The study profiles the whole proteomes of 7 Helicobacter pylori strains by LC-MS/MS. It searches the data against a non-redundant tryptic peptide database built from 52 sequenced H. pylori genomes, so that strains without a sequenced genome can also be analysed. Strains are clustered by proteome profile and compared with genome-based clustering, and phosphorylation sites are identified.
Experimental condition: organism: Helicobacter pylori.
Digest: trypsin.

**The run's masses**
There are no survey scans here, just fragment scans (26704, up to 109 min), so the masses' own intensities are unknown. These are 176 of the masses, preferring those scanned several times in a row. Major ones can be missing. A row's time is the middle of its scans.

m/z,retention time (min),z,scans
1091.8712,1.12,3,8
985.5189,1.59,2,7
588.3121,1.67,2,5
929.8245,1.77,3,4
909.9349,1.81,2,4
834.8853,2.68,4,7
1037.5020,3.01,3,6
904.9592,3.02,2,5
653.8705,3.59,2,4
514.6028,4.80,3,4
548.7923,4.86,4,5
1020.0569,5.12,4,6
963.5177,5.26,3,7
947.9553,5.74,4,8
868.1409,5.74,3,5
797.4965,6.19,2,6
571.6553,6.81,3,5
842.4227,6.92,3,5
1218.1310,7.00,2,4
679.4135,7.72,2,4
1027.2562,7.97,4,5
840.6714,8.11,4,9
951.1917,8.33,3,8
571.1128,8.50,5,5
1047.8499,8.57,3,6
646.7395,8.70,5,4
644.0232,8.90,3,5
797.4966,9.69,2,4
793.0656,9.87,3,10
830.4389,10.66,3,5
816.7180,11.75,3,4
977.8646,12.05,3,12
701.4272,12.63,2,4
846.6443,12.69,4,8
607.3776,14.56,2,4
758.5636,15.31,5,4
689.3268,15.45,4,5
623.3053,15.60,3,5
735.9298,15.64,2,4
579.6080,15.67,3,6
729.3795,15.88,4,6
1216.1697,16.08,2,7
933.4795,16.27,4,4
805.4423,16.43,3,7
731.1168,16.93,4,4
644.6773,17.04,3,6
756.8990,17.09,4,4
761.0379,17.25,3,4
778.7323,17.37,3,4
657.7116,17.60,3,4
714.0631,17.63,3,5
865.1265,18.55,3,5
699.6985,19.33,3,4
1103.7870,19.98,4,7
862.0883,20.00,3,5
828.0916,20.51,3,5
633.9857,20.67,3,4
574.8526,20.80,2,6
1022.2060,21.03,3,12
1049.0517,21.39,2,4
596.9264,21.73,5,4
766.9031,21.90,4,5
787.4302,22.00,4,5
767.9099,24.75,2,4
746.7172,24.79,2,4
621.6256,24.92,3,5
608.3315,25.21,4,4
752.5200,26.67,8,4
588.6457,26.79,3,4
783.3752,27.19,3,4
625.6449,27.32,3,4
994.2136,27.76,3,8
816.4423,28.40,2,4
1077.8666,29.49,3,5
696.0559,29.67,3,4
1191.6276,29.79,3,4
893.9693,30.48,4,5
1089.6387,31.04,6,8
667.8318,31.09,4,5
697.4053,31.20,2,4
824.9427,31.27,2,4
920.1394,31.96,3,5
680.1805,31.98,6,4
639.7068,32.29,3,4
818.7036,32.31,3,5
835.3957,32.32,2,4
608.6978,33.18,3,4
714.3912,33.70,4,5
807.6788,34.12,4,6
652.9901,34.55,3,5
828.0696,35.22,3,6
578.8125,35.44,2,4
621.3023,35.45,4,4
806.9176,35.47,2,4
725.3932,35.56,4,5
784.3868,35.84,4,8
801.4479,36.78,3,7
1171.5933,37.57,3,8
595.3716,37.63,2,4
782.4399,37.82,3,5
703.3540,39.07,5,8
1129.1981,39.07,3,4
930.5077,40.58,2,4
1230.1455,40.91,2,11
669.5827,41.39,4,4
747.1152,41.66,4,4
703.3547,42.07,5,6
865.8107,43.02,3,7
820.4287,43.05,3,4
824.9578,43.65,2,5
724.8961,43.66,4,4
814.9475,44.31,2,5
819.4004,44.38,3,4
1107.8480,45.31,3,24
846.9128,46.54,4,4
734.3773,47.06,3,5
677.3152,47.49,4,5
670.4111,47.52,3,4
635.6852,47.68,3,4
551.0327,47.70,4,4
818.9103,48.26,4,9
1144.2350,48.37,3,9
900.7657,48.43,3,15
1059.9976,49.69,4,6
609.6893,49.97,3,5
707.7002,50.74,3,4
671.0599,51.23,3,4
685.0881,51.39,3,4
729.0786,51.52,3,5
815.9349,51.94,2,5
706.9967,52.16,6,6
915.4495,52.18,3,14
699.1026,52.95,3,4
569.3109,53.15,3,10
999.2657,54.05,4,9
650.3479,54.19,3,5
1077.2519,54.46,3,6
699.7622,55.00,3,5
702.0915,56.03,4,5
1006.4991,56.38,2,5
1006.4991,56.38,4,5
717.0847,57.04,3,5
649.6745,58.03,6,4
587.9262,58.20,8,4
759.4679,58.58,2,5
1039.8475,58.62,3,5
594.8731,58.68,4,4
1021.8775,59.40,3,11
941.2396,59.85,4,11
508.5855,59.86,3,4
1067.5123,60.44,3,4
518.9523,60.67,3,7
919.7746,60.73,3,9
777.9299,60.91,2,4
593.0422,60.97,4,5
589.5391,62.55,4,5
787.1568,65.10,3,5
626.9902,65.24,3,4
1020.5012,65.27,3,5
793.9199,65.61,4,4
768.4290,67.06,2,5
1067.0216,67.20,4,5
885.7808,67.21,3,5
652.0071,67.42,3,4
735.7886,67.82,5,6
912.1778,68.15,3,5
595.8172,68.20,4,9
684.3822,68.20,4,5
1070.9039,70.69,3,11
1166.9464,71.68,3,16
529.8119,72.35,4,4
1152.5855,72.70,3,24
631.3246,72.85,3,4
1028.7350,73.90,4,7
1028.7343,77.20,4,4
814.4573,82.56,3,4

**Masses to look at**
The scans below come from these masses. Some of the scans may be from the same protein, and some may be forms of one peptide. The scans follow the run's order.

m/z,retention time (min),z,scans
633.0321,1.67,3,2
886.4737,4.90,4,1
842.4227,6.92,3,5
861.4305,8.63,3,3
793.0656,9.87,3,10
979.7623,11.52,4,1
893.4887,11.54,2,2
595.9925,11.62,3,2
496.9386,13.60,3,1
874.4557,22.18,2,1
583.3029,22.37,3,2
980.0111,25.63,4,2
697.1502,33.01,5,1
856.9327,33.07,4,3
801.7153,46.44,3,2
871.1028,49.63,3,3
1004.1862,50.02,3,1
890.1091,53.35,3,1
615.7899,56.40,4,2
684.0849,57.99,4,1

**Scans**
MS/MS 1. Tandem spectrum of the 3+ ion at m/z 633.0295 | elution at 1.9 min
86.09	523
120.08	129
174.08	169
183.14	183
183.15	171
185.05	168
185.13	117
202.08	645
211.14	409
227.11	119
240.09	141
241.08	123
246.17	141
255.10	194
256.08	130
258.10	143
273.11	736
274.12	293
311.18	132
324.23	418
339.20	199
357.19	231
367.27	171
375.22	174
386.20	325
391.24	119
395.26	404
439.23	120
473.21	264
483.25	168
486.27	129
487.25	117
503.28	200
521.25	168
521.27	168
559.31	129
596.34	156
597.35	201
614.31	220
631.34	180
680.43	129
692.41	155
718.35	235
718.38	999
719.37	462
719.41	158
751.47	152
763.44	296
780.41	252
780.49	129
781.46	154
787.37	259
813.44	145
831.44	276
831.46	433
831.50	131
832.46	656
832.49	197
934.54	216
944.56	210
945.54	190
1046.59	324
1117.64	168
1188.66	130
Interpretation: NSALPILAATLLSQQEVK isolated at M+1
Certainty: uncertain, 55%
Also possible: NSALPILAATLLSQ(deam)QEVK - outside chance, 5%
A deamidated peptide is hard to tell from a heavier isotope of the unmodified one.
Marked peaks (best match): immonium L/I (86.09); b(2)-NH3 (185.05); AL internal (185.13); b(2) (202.08); QE-H2O internal (240.09); y(2) (246.17); b(3)-H2O (255.10); b(3)-NH3 (256.08); QE internal (258.10); b(3) (273.11); b(3) iso1 (274.12); LPI internal (324.23); y(3) (375.22); b(4) (386.20); ALPI internal (395.26); b(5) (483.25); y(4)-NH3 (486.27); y(4) (503.28); b(6) (596.34); b(6) iso1 (597.35); y(5)-NH3 (614.31); y(5) (631.34); b(7)-NH3 (692.41); y(6) (718.38); b(8)-NH3 (763.44); b(8) (780.49); y(7)-H2O (813.44); y(7) (831.46); y(7) iso1 (832.46); b(10)-H2O (934.54); y(8) (944.56)

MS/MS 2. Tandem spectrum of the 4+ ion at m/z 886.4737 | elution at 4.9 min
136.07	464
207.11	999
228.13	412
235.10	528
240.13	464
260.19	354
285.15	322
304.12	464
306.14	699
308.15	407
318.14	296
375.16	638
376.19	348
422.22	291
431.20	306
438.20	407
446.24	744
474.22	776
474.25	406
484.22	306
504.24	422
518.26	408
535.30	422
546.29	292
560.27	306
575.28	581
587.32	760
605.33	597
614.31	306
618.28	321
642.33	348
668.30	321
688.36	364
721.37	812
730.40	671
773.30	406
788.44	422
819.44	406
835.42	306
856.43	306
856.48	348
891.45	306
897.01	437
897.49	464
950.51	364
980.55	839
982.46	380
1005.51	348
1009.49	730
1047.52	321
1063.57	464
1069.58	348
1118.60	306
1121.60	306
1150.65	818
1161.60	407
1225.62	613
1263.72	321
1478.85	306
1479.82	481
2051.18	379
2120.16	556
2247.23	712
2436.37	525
Interpretation: AYASVITTSDVAVQSGSLSNLTLNGIHLGNIADIK
Certainty: probable, 90%
Also possible: none
Marked peaks: a(2) (207.11); y(2) (260.19); LNG internal (285.15); TSD internal (304.12); b(3) (306.14); b(4)-H2O (375.16); NGIH internal (422.22); b(5)-H2O (474.25); b(6)-H2O (587.32); b(6) (605.33); b(7)-H2O (688.36); y(7) (730.40); y(17)^2 (897.01); y(9) (980.55); b(10) (1009.49); y(11) (1150.65); b(12)-H2O (1161.60); y(14) (1478.85); y(21)-NH3 (2120.16); y(22)-H2O (2247.23)

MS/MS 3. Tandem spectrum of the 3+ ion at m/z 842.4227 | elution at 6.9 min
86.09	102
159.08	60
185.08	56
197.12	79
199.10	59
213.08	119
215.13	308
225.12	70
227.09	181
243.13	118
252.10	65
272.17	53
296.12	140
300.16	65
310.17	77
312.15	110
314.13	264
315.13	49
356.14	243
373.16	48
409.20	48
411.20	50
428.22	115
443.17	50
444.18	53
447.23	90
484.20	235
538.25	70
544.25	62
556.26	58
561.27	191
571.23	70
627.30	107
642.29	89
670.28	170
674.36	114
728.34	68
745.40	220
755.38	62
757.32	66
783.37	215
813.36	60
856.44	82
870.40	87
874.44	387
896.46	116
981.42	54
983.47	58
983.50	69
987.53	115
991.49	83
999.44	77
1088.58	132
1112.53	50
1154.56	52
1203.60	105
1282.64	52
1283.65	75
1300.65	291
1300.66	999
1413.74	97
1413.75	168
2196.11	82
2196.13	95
Interpretation: ELSPEEQWLLPDTIEAINHYK
Certainty: secure, 99%
Also possible: none
Marked peaks: immonium L/I (86.09); b(4)-H2O (409.20); SPEE internal (443.17); EQW internal (444.18); y(3) (447.23); PEEQ internal (484.20); b(5)-H2O (538.25); y(4)-NH3 (544.25); b(5) (556.26); y(4) (561.27); PDTIEA internal (627.30); PEEQW internal (670.28); y(5) (674.36); y(6) (745.40); PEEQWL internal (783.37); b(7) (813.36); y(7)-H2O (856.44); y(7) (874.44); b(8)-H2O (981.42); y(8) (987.53); b(8) (999.44); y(9) (1088.58); b(9) (1112.53); y(10) (1203.60); y(11)-H2O (1282.64); y(11)-H2O iso1 (1283.65); y(11) (1300.65); y(12) (1413.74); y(18) (2196.11)

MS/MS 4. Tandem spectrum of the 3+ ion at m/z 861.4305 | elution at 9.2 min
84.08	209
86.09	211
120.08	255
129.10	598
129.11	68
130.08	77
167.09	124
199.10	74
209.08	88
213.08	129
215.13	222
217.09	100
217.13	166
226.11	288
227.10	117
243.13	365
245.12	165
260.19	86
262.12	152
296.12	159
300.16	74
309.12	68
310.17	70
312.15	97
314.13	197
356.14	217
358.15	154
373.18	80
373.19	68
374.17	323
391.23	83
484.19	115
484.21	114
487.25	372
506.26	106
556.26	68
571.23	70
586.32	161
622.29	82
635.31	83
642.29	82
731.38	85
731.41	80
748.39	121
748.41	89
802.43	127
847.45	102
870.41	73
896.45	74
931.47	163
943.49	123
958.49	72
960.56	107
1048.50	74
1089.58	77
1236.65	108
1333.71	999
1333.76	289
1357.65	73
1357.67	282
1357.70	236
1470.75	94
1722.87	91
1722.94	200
Interpretation: ELSPEEQWLLPDTIEAINH(cam)YK
Certainty: uncertain, 40%
Also possible: none
Marked peaks: immonium K-NH3 (84.08); y(1)-H2O (129.10); y(1)-NH3 (130.08); a(2) (215.13); b(2) (243.13); SPE-H2O internal (296.12); y(2) (310.17); b(3)-H2O (312.15); SPE internal (314.13); PEE internal (356.14); y(3)-NH3 (487.25); b(5) (556.26); y(10)-NH3^2 (622.29); y(5) (731.38); y(6) (802.43); y(7) (931.47); y(11) (1357.67); y(12) (1470.75)

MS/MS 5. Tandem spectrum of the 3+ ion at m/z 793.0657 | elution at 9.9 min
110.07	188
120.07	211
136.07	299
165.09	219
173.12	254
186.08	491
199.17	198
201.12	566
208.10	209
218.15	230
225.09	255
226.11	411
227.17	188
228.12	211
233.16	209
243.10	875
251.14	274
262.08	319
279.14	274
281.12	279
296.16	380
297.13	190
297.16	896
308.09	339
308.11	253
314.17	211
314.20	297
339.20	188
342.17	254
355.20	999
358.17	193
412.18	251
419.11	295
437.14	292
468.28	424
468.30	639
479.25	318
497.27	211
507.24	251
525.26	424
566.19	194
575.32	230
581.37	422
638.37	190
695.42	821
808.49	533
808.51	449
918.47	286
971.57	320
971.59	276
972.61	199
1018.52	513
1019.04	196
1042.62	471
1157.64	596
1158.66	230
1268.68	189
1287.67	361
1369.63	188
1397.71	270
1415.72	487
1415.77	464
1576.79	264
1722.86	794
Interpretation: ANGVSLIFC(cam)EEDAYLNILHAK
Certainty: secure, 99%
Also possible: none
Marked peaks: b(2) (186.08); y(2)-NH3 (201.12); y(2) (218.15); b(3)-H2O (225.09); LI internal (227.17); b(3) (243.10); FC(cam) internal (308.11); b(4) (342.17); y(3) (355.20); b(5)-NH3 (412.18); y(4) (468.30); b(6)-NH3 (525.26); FC(cam)EE internal (566.19); y(5) (581.37); b(7)-NH3 (638.37); y(6) (695.42); y(7) (808.51); y(15)^2 (918.47); y(8) (971.57); y(17)^2 (1018.52); y(9) (1042.62); y(10) (1157.64); y(11)-H2O (1268.68); y(12)-H2O (1397.71); y(12) (1415.72); y(14) (1722.86)

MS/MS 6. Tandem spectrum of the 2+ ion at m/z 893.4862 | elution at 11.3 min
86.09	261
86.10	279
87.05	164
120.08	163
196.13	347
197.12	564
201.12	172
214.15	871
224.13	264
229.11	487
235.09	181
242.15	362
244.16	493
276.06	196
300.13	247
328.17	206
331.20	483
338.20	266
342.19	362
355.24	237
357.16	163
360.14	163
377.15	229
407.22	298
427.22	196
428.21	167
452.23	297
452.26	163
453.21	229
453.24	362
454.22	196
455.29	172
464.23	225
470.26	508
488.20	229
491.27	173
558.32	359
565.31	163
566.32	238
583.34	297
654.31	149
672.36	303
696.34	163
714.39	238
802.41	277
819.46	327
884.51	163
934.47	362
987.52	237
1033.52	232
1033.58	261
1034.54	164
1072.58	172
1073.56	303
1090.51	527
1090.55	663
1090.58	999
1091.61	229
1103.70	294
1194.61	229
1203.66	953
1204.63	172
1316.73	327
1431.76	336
Interpretation: QILDLIGVDFNLNSPK
Certainty: secure, 99%
Also possible: none
Marked peaks: immonium F (120.08); a(2) (214.15); b(2) (242.15); y(2) (244.16); y(3) (331.20); b(3)-NH3 (338.20); b(3) (355.24); DFN internal (377.15); y(4)-H2O (427.22); y(4)-NH3 (428.21); b(4)-H2O (452.26); b(4)-NH3 (453.24); ILDL internal (455.29); b(4) (470.26); y(5) (558.32); b(5)-H2O (565.31); b(5)-NH3 (566.32); b(5) (583.34); y(6) (672.36); y(7)-NH3 (802.41); y(7) (819.46); precursor-H2O^2 (884.51); y(8) (934.47); y(9) (1033.52); y(10)-H2O (1072.58); y(10)-NH3 (1073.56); y(10) (1090.55); y(11) (1203.66); y(12) (1316.73); y(13) (1431.76)

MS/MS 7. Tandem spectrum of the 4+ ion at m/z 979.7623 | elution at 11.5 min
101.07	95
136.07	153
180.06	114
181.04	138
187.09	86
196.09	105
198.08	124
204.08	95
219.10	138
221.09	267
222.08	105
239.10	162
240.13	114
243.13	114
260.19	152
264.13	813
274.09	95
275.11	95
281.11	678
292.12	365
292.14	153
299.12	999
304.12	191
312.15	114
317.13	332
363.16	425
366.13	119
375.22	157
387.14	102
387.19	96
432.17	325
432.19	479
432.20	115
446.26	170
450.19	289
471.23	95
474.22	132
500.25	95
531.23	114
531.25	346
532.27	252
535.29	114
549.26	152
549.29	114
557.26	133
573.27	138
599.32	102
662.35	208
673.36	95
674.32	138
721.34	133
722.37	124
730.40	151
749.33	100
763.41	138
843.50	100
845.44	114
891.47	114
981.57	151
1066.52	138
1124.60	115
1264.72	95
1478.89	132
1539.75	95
Interpretation: TGVKAYASVTTTSDVAVQSGSLSNLTLNGIHLGNIADIK
Certainty: uncertain, 60%
Also possible: none
Marked peaks: immonium Q (101.07); b(3)-H2O (240.13); y(2) (260.19); y(3) (375.22); y(4) (446.26); y(6) (673.36); b(7)-NH3 (674.32); y(7) (730.40); y(8) (843.50); y(25)^3 (845.44); y(22)-NH3^2 (1124.60); y(12) (1264.72); y(14) (1478.89)

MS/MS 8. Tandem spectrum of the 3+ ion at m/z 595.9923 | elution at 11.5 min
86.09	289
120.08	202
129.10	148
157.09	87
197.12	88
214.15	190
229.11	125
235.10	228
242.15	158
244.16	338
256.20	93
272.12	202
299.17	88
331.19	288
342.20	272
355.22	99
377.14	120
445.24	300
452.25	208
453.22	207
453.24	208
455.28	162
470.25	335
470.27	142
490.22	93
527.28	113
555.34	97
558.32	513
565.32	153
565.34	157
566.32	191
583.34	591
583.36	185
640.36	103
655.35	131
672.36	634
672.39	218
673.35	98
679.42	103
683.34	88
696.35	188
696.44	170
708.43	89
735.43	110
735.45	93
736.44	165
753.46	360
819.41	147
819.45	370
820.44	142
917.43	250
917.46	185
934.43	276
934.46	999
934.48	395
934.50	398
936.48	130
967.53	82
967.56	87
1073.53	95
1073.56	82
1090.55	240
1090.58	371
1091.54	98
The same neutral mass as scan 6, in a different charge state and at about the same time. The peaks in common include that scan's b(5), y(2), y(3), y(5), y(6), y(7), y(8) and y(10).
Interpretation: QILDLIGVDFNLNSPK
Certainty: secure, 99%
Also possible: none
Marked peaks: immonium L/I (86.09); y(3)-H2O^2 (157.09); a(2) (214.15); b(2) (242.15); y(2) (244.16); GVD internal (272.12); y(3) (331.19); ILD internal (342.20); b(3) (355.22); DFN internal (377.14); y(4) (445.24); b(4)-H2O (452.25); b(4)-NH3 (453.24); ILDL internal (455.28); b(4) (470.27); DFNL internal (490.22); a(5) (555.34); y(5) (558.32); b(5)-H2O (565.34); b(5)-NH3 (566.32); b(5) (583.34); y(6)-NH3 (655.35); y(6) (672.36); b(6)-NH3 (679.42); b(6) (696.44); b(7)-H2O (735.45); b(7)-NH3 (736.44); b(7) (753.46); y(7) (819.45); y(15)-H2O^2 (820.44); y(8)-NH3 (917.43); y(8) (934.46); b(9) (967.56); y(10)-NH3 (1073.53); y(10) (1090.55); y(10) iso1 (1091.54)

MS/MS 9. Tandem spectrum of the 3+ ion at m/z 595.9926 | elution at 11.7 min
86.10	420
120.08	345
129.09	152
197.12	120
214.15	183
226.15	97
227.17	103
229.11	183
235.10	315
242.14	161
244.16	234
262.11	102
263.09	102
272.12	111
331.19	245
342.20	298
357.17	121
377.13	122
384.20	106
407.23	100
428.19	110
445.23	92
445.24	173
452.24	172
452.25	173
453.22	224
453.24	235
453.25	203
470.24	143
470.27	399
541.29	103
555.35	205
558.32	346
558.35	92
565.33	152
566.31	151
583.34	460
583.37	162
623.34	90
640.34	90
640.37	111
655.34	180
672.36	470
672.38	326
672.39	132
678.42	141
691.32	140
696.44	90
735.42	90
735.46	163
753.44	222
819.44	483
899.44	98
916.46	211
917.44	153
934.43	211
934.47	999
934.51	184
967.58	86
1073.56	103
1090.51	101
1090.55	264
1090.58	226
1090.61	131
The same precursor as scan 8 and at about the same time. The peaks in common include scan 8's y(2), y(3), y(4), y(5), y(6), y(7), y(8) and y(10).
Interpretation: QILDLIGVDFNLNSPK
Certainty: secure, 99%
Also possible: none
Marked peaks: immonium L/I (86.10); immonium F (120.08); a(2) (214.15); y(2)-H2O (226.15); IL internal (227.17); b(2) (242.14); y(2) (244.16); GVD internal (272.12); y(3) (331.19); ILD internal (342.20); y(4) (445.24); b(4)-H2O (452.25); b(4)-NH3 (453.24); b(4) (470.27); y(5)-NH3 (541.29); a(5) (555.35); y(5) (558.32); b(5)-H2O (565.33); b(5)-NH3 (566.31); b(5) (583.34); y(6)-NH3 (655.34); y(6) (672.36); b(6)-H2O (678.42); b(6) (696.44); b(7)-H2O (735.42); b(7) (753.44); y(7) (819.44); y(8)-H2O (916.46); y(8)-NH3 (917.44); y(8) (934.47); b(9) (967.58); y(10)-NH3 (1073.56); y(10) (1090.55)

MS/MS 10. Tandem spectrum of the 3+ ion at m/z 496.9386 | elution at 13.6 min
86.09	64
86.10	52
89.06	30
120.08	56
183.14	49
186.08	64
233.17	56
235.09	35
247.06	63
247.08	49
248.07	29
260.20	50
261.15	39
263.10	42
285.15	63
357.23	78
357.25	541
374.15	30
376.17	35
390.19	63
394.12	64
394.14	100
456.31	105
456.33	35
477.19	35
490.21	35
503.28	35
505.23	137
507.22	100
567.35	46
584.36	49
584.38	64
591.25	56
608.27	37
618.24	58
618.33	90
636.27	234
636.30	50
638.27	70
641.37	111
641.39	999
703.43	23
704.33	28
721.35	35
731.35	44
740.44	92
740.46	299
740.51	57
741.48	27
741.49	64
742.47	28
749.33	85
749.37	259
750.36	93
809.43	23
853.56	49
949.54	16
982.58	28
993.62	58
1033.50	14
Interpretation: MDFLEIVGQVPLK
Certainty: secure, 99%
Also possible: none
Marked peaks: immonium F (120.08); FL-CO internal (233.17); y(2) (260.20); FL internal (261.15); VGQ internal (285.15); y(3) (357.25); b(3) (394.14); y(4) (456.31); FLEI internal (503.28); DFLE internal (505.23); b(4) (507.22); y(5)-NH3 (567.35); y(5) (584.38); a(5) (608.27); b(5) (636.27); y(6) (641.39); a(6) (721.35); b(6)-H2O (731.35); y(7) (740.46); b(6) (749.33); y(8) (853.56); y(9) (982.58); b(9) (1033.50)

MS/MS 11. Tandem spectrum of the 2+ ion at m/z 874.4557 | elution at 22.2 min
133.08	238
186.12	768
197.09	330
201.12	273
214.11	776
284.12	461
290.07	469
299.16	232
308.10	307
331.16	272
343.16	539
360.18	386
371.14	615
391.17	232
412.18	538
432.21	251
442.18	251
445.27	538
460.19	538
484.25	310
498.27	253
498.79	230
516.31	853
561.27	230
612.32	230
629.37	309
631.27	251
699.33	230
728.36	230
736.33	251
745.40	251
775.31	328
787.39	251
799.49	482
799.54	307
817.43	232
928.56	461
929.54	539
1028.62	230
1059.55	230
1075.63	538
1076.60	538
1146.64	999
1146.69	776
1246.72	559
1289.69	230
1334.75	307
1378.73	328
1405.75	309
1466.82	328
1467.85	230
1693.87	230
Interpretation: NVEC(cam)VAFEGLLANLAK
Certainty: secure, 99%
Also possible: none
Marked peaks: a(2) (186.12); b(2)-NH3 (197.09); y(2)-NH3 (201.12); b(2) (214.11); LAN internal (299.16); b(3) (343.16); y(4) (445.27); y(5) (516.31); y(6) (629.37); y(8) (799.49); y(15)^2 (817.43); y(9) (928.56); y(10) (1075.63); y(11) (1146.64); y(13) (1405.75)

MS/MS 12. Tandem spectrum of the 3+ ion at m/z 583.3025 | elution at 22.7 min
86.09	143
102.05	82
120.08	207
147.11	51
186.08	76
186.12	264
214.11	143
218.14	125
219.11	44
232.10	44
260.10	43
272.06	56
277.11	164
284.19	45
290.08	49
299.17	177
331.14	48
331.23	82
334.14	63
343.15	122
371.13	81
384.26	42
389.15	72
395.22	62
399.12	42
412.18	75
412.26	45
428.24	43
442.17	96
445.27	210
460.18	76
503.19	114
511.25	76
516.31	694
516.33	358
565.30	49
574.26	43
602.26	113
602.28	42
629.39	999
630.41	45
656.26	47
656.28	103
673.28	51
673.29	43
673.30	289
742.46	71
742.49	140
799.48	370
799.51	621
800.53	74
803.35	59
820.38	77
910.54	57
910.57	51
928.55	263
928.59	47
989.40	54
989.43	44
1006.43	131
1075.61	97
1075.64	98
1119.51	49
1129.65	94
Same neutral mass as scan 11, at another charge and at about the same time. Shared peaks include that scan's b(2), b(3), y(4), y(5) and y(9).
Interpretation: NVEC(cam)VAFEGLLANLAK
Certainty: secure, 99%
Also possible: none
Marked peaks: immonium L/I (86.09); a(2) (186.12); b(2) (214.11); y(2) (218.14); AF internal (219.11); FE internal (277.11); EC(cam) internal (290.08); LAN internal (299.17); C(cam)VA internal (331.14); y(3) (331.23); FEG internal (334.14); b(3) (343.15); VEC(cam)-H2O internal (371.13); VEC(cam) internal (389.15); LLAN internal (412.26); y(4)-NH3 (428.24); y(4) (445.27); EC(cam)VA internal (460.18); b(4) (503.19); y(5) (516.31); y(11)-NH3^2 (565.30); a(5) (574.26); b(5) (602.26); y(6) (629.39); b(6)-NH3 (656.26); b(6) (673.30); y(7) (742.49); y(8) (799.51); b(7)-NH3 (803.35); b(7) (820.38); y(9)-H2O (910.54); y(9) (928.55); b(9)-NH3 (989.40); b(9) (1006.43); y(10) (1075.61); b(10) (1119.51); y(11)-NH3 (1129.65)

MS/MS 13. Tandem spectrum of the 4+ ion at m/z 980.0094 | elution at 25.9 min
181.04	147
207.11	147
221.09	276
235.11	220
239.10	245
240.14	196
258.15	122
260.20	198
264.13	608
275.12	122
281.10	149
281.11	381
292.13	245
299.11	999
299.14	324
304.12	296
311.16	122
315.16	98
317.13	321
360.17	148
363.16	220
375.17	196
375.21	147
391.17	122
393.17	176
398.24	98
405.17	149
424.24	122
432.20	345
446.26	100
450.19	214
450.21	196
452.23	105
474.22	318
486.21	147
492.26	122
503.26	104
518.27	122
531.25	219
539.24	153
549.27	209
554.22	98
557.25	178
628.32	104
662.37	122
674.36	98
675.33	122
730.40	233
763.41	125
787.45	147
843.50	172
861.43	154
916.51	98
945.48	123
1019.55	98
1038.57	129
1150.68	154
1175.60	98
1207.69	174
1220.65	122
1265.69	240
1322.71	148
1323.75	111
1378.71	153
Interpretation: TGVKAYASVTTTSDVAVQSGSLSNLTLN(deam)GIHLGNIADIK
Certainty: uncertain, 45%
Also possible: none
Marked peaks: b(3)-H2O (240.14); b(3) (258.15); y(2) (260.20); y(3) (375.21); y(4) (446.26); b(7)-NH3 (674.36); y(7) (730.40); y(8) (843.50); y(11) (1150.68); y(36)^3 (1220.65); y(12) (1265.69)

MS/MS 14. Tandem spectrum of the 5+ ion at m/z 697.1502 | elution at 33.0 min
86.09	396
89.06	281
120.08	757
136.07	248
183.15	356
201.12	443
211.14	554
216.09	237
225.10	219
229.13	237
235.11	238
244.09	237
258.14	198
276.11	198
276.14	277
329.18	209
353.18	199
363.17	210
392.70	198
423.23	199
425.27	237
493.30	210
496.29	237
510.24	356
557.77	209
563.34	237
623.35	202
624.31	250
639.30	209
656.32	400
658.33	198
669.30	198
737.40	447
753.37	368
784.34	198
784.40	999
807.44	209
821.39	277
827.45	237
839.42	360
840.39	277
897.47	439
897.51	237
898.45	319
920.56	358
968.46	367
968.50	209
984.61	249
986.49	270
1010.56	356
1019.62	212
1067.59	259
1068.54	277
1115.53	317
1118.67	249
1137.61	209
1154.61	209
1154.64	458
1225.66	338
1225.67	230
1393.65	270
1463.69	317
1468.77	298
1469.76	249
Interpretation: (cam)-APHFLESFQNYAPLLEVNEASGLLQC(cam)AHLR
Certainty: uncertain, 60%
Also possible: APH(cam)FLESFQNYAPLLEVNEASGLLQC(cam)AHLR - outside chance, 10%
The fragments leave the site open.
Marked peaks (best match): immonium L/I (86.09); ASGL internal (329.18); b(3) (363.17); y(6)^2 (392.70); y(3) (425.27); y(4) (496.29); b(4) (510.24); b(9)^2 (557.77); b(5) (623.35); PHFLE internal (624.31); y(5)-NH3 (639.30); y(5) (656.32); y(6) (784.40); b(7)-H2O (821.39); b(7) (839.42); y(15)-NH3^2 (840.39); y(7) (897.47); b(8)-H2O (968.46); b(8) (986.49); y(8) (1010.56); y(9) (1067.59); y(10)-NH3 (1137.61); y(10) (1154.61); y(11) (1225.66); y(13) (1468.77); y(13) iso1 (1469.76)

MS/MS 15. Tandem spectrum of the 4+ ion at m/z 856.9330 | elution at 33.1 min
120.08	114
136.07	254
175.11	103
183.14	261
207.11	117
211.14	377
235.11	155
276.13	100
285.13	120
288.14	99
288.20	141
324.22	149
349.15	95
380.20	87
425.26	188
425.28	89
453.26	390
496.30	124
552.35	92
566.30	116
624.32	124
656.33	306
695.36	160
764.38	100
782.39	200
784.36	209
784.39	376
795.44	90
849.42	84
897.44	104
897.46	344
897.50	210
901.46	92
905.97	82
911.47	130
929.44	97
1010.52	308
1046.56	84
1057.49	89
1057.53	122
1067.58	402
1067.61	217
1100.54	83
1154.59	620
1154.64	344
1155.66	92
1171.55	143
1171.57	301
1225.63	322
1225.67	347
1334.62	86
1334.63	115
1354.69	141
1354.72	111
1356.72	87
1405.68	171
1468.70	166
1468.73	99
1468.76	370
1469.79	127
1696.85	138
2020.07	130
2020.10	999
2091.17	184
Interpretation: APHFLESFQNYAPLLEVNEASGLLQC(cam)AHLR
Certainty: secure, 99%
Also possible: none
Marked peaks: y(1) (175.11); FQ internal (276.13); HF internal (285.13); b(3)-H2O (288.14); y(2) (288.20); NYA internal (349.15); y(3) (425.26); y(4) (496.30); b(5) (566.30); PHFLE internal (624.32); y(5) (656.33); b(6) (695.36); b(7)-H2O (764.38); b(7) (782.39); y(6) (784.39); y(7) (897.46); a(8) (901.46); b(8)-H2O (911.47); b(8) (929.44); y(8) (1010.52); b(9) (1057.49); y(9) (1067.58); b(19)^2 (1100.54); y(10) (1154.59); b(10) (1171.55); y(11) (1225.63); b(11) (1334.62); y(12) (1354.69); y(24)-H2O^2 (1356.72); b(12) (1405.68); y(13) (1468.73); y(15) (1696.85); y(18) (2020.07); y(19) (2091.17)

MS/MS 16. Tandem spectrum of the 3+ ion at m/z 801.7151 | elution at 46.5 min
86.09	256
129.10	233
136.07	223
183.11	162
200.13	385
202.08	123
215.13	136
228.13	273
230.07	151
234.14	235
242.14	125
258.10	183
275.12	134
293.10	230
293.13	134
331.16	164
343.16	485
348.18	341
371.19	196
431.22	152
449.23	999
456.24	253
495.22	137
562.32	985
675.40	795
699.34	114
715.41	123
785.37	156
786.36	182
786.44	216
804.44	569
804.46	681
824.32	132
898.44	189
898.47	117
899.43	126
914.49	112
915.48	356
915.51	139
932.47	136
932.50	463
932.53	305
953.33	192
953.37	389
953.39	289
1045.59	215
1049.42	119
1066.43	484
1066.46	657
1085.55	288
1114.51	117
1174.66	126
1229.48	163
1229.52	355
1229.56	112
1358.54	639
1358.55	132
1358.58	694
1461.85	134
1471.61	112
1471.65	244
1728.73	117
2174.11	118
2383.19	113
Interpretation: NDDNIDHEIYELQEILTNSK
Certainty: secure, 99%
Also possible: none
Marked peaks: immonium L/I (86.09); a(2) (202.08); b(2) (230.07); y(2) (234.14); LQ internal (242.14); y(3)-NH3 (331.16); DNI internal (343.16); y(3) (348.18); ELQ internal (371.19); y(4)-H2O (431.22); y(4) (449.23); IDHE internal (495.22); y(5) (562.32); y(6) (675.40); y(7)-H2O (786.44); y(7) (804.44); b(7) (824.32); y(8)-H2O (914.49); y(8)-NH3 (915.48); y(8) (932.50); b(8) (953.37); y(9) (1045.59); b(9)-NH3 (1049.42); b(9) (1066.43); y(10) (1174.66); b(10) (1229.52); b(11) (1358.55); b(12) (1471.65); b(14) (1728.73); y(18) (2174.11)

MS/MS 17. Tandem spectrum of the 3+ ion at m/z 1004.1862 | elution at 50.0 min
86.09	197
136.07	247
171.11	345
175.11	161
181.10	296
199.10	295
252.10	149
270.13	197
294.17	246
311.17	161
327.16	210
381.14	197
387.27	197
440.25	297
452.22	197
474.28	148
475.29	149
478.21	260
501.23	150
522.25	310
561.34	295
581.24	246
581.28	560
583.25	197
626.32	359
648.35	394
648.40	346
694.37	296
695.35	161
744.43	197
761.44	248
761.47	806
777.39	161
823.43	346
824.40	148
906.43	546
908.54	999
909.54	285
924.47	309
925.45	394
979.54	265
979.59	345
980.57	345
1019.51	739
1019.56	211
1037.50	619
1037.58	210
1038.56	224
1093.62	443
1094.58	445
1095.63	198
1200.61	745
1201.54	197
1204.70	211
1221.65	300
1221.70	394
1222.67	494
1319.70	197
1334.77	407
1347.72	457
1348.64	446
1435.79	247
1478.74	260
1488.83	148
Interpretation: SLNHELETLYFMPTLQNAFISSSIVR
Certainty: secure, 99%
Also possible: none
Marked peaks: y(3) (387.27); b(4) (452.22); y(5) (561.34); b(5) (581.28); y(6) (648.35); b(6) (694.37); y(7)-NH3 (744.43); y(7) (761.44); b(7) (823.43); b(8)-H2O (906.43); y(8) (908.54); y(8) iso1 (909.54); b(8) (924.47); y(9) (979.54); b(9)-H2O (1019.51); b(9) (1037.50); y(10) (1093.62); y(19)^2 (1094.58); b(10) (1200.61); y(11) (1221.65); y(12) (1334.77); b(11) (1347.72); y(13) (1435.79); b(12) (1478.74)

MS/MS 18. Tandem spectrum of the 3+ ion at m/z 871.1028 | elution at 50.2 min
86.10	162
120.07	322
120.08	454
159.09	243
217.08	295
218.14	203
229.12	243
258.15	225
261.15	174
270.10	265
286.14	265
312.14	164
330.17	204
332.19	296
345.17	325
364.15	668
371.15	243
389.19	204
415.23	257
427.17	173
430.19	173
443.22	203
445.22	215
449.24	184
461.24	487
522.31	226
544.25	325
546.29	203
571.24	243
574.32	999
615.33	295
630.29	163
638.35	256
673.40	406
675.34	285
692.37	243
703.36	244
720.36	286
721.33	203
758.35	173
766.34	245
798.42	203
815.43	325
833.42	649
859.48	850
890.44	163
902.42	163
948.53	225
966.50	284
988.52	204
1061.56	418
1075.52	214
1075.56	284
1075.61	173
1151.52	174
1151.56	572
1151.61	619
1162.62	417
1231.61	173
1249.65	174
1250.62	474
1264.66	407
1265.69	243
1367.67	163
Interpretation: LSSGIDFIIDPGFSSSEWVLENAK
Certainty: secure, 99%
Also possible: none
Marked peaks: immonium L/I (86.10); immonium F (120.08); SGI internal (258.15); GID internal (286.14); y(3) (332.19); b(4) (345.17); PGFS internal (389.19); y(4)-H2O (443.22); y(4) (461.24); y(5) (574.32); y(6) (673.40); a(7) (692.37); b(7) (720.36); b(8)-H2O (815.43); y(23)^3 (833.42); y(7) (859.48); y(8) (988.52); b(10) (1061.56); y(9) (1075.56); y(21)^2 (1162.62); y(11)-H2O (1231.61); y(11) (1249.65)

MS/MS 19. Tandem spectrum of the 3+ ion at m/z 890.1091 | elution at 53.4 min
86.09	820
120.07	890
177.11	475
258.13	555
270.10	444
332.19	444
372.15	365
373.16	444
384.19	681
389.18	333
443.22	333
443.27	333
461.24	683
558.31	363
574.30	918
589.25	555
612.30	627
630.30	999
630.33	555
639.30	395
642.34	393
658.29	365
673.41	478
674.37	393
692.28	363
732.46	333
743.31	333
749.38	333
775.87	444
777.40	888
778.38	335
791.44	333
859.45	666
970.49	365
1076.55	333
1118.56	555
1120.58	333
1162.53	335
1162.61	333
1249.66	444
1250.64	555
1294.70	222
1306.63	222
Interpretation: (cam)-LSSGIDFIIDPGFSSSEWVLENAK
Certainty: outside chance, 35%
Also possible: none
Marked peaks: immonium L/I (86.09); b(2) (258.13); DPG internal (270.10); y(3) (332.19); b(4)-H2O (384.19); PGFS internal (389.18); y(4)-H2O (443.22); y(4) (461.24); y(5) (574.30); b(6)-H2O (612.30); b(6) (630.30); y(6) (673.41); a(7) (749.38); y(14)^2 (775.87); b(7) (777.40); y(7) (859.45); y(8)-H2O (970.49); b(10) (1118.56); y(10) (1162.61)

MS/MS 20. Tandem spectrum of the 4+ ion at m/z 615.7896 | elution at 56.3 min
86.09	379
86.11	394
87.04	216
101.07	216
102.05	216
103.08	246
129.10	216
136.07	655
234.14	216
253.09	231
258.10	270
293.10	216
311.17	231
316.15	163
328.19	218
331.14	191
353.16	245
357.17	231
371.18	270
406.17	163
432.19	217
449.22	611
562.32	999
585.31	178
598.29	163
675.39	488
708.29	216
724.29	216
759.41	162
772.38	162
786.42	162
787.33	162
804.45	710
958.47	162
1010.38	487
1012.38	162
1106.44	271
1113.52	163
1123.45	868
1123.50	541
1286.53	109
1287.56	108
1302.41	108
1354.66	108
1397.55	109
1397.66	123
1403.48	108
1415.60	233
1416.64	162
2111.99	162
Interpretation: none found

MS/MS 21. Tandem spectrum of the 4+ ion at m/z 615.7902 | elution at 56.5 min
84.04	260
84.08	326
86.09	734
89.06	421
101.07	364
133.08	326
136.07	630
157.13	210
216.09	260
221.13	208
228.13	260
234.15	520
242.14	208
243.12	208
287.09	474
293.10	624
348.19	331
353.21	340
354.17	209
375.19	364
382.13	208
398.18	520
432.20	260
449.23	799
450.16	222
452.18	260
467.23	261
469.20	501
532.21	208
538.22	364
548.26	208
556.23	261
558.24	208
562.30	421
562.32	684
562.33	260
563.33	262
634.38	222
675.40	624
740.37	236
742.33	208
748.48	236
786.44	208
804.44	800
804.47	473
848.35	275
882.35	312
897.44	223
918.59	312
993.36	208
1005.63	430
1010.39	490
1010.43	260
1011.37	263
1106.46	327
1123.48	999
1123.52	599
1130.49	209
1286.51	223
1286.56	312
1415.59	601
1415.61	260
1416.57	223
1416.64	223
Interpretation: (cam)-NDDNIDHEIYELQEILTNSK
Certainty: outside chance, 30%
Also possible: NDDNIDH(cam)EIYELQEILTNSK - outside chance, 15%; ND(cam)DNIDHEIYELQEILTNSK - outside chance, 15%
The fragments leave the site open.
Marked peaks (best match): immonium L/I (86.09); immonium Q (101.07); y(2) (234.15); b(2) (287.09); y(3) (348.19); DHE internal (382.13); y(4)-NH3 (432.20); y(4) (449.23); y(5) (562.32); y(5) iso1 (563.33); y(6) (675.40); y(7)-H2O (786.44); y(7) (804.44); b(8)-NH3 (993.36); b(8) (1010.39); b(9)-NH3 (1106.46); b(9) (1123.48); b(10) (1286.51); b(11) (1415.59)

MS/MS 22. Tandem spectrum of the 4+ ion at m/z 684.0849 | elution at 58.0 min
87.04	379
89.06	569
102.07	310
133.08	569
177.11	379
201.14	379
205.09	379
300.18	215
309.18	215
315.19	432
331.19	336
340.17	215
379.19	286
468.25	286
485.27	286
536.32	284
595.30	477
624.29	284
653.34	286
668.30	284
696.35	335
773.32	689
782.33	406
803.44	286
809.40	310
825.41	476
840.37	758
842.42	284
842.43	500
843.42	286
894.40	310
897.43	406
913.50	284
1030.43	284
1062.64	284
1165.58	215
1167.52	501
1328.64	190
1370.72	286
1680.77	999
Interpretation: SVLNAIDEVINDGIIHDEYDIM(ox)TK
Certainty: probable, 90%
Also possible: none
Marked peaks: b(3) (300.18); y(3)-CH4SO (331.19); b(5)-NH3 (468.25); b(5) (485.27); b(7)-NH3 (696.35); b(8)-NH3 (825.41); y(14)^2 (840.37); b(8) (842.42); b(8) iso1 (843.42); y(8) (1030.43)

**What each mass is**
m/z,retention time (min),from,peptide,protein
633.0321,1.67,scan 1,NSALPILAATLLSQQEVK isolated at M+1 (uncertain),"a variant or close relative of murA, if the peptide is right"
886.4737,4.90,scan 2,AYASVITTSDVAVQSGSLSNLTLNGIHLGNIADIK,flaA
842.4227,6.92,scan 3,ELSPEEQWLLPDTIEAINHYK,icd
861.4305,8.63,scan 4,ELSPEEQWLLPDTIEAINH(cam)YK (only a guess),"icd, if the peptide is right"
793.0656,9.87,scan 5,ANGVSLIFC(cam)EEDAYLNILHAK,DUF5644 domain-containing protein (A0A7K1NYY0)
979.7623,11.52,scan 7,TGVKAYASVTTTSDVAVQSGSLSNLTLNGIHLGNIADIK (uncertain),"a variant or close relative of flaA, if the peptide is right"
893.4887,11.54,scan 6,QILDLIGVDFNLNSPK,polA
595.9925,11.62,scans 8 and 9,QILDLIGVDFNLNSPK,polA
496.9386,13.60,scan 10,MDFLEIVGQVPLK,murA
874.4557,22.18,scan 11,NVEC(cam)VAFEGLLANLAK,coaD
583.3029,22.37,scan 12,NVEC(cam)VAFEGLLANLAK,coaD
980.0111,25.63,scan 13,TGVKAYASVTTTSDVAVQSGSLSNLTLN(deam)GIHLGNIADIK (only a guess),"a variant or close relative of flaA, if the peptide is right"
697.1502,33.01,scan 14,(cam)-APHFLESFQNYAPLLEVNEASGLLQC(cam)AHLR (uncertain),"DUF5644 domain-containing protein (A0A7K1NYY0), if the peptide is right"
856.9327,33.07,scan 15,APHFLESFQNYAPLLEVNEASGLLQC(cam)AHLR,DUF5644 domain-containing protein (A0A7K1NYY0)
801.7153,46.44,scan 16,NDDNIDHEIYELQEILTNSK,DUF5644 domain-containing protein (A0A7K1NYY0)
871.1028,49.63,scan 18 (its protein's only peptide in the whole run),LSSGIDFIIDPGFSSSEWVLENAK,MBL fold metallo-hydrolase (A0A086RTG6) (rests on one peptide)
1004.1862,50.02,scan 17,SLNHELETLYFMPTLQNAFISSSIVR,coaD
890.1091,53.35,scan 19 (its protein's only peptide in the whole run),(cam)-LSSGIDFIIDPGFSSSEWVLENAK (only a guess),"MBL fold metallo-hydrolase (A0A086RTG6), if the peptide is right (rests on one peptide)"
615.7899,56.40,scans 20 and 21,(cam)-NDDNIDHEIYELQEILTNSK (only a guess),"DUF5644 domain-containing protein (A0A7K1NYY0), if the peptide is right"
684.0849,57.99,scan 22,SVLNAIDEVINDGIIHDEYDIM(ox)TK,a variant or close relative of Restriction endonuclease (A0AAW8XEG7)

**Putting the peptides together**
- Scans 5, 15 and 16: 3 peptides of DUF5644 domain-containing protein (F7218_01720, A0A7K1NYY0). These scans cover residues 185-204, 299-319 and 393-422 of its 495 residues. Scans 14 and 21 may belong here too.
- Scans 11, 12 and 17: 2 peptides of Phosphopantetheine adenylyltransferase (coaD, A0AAE7PD06). These scans cover residues 64-79 and 108-133 of its 157 residues.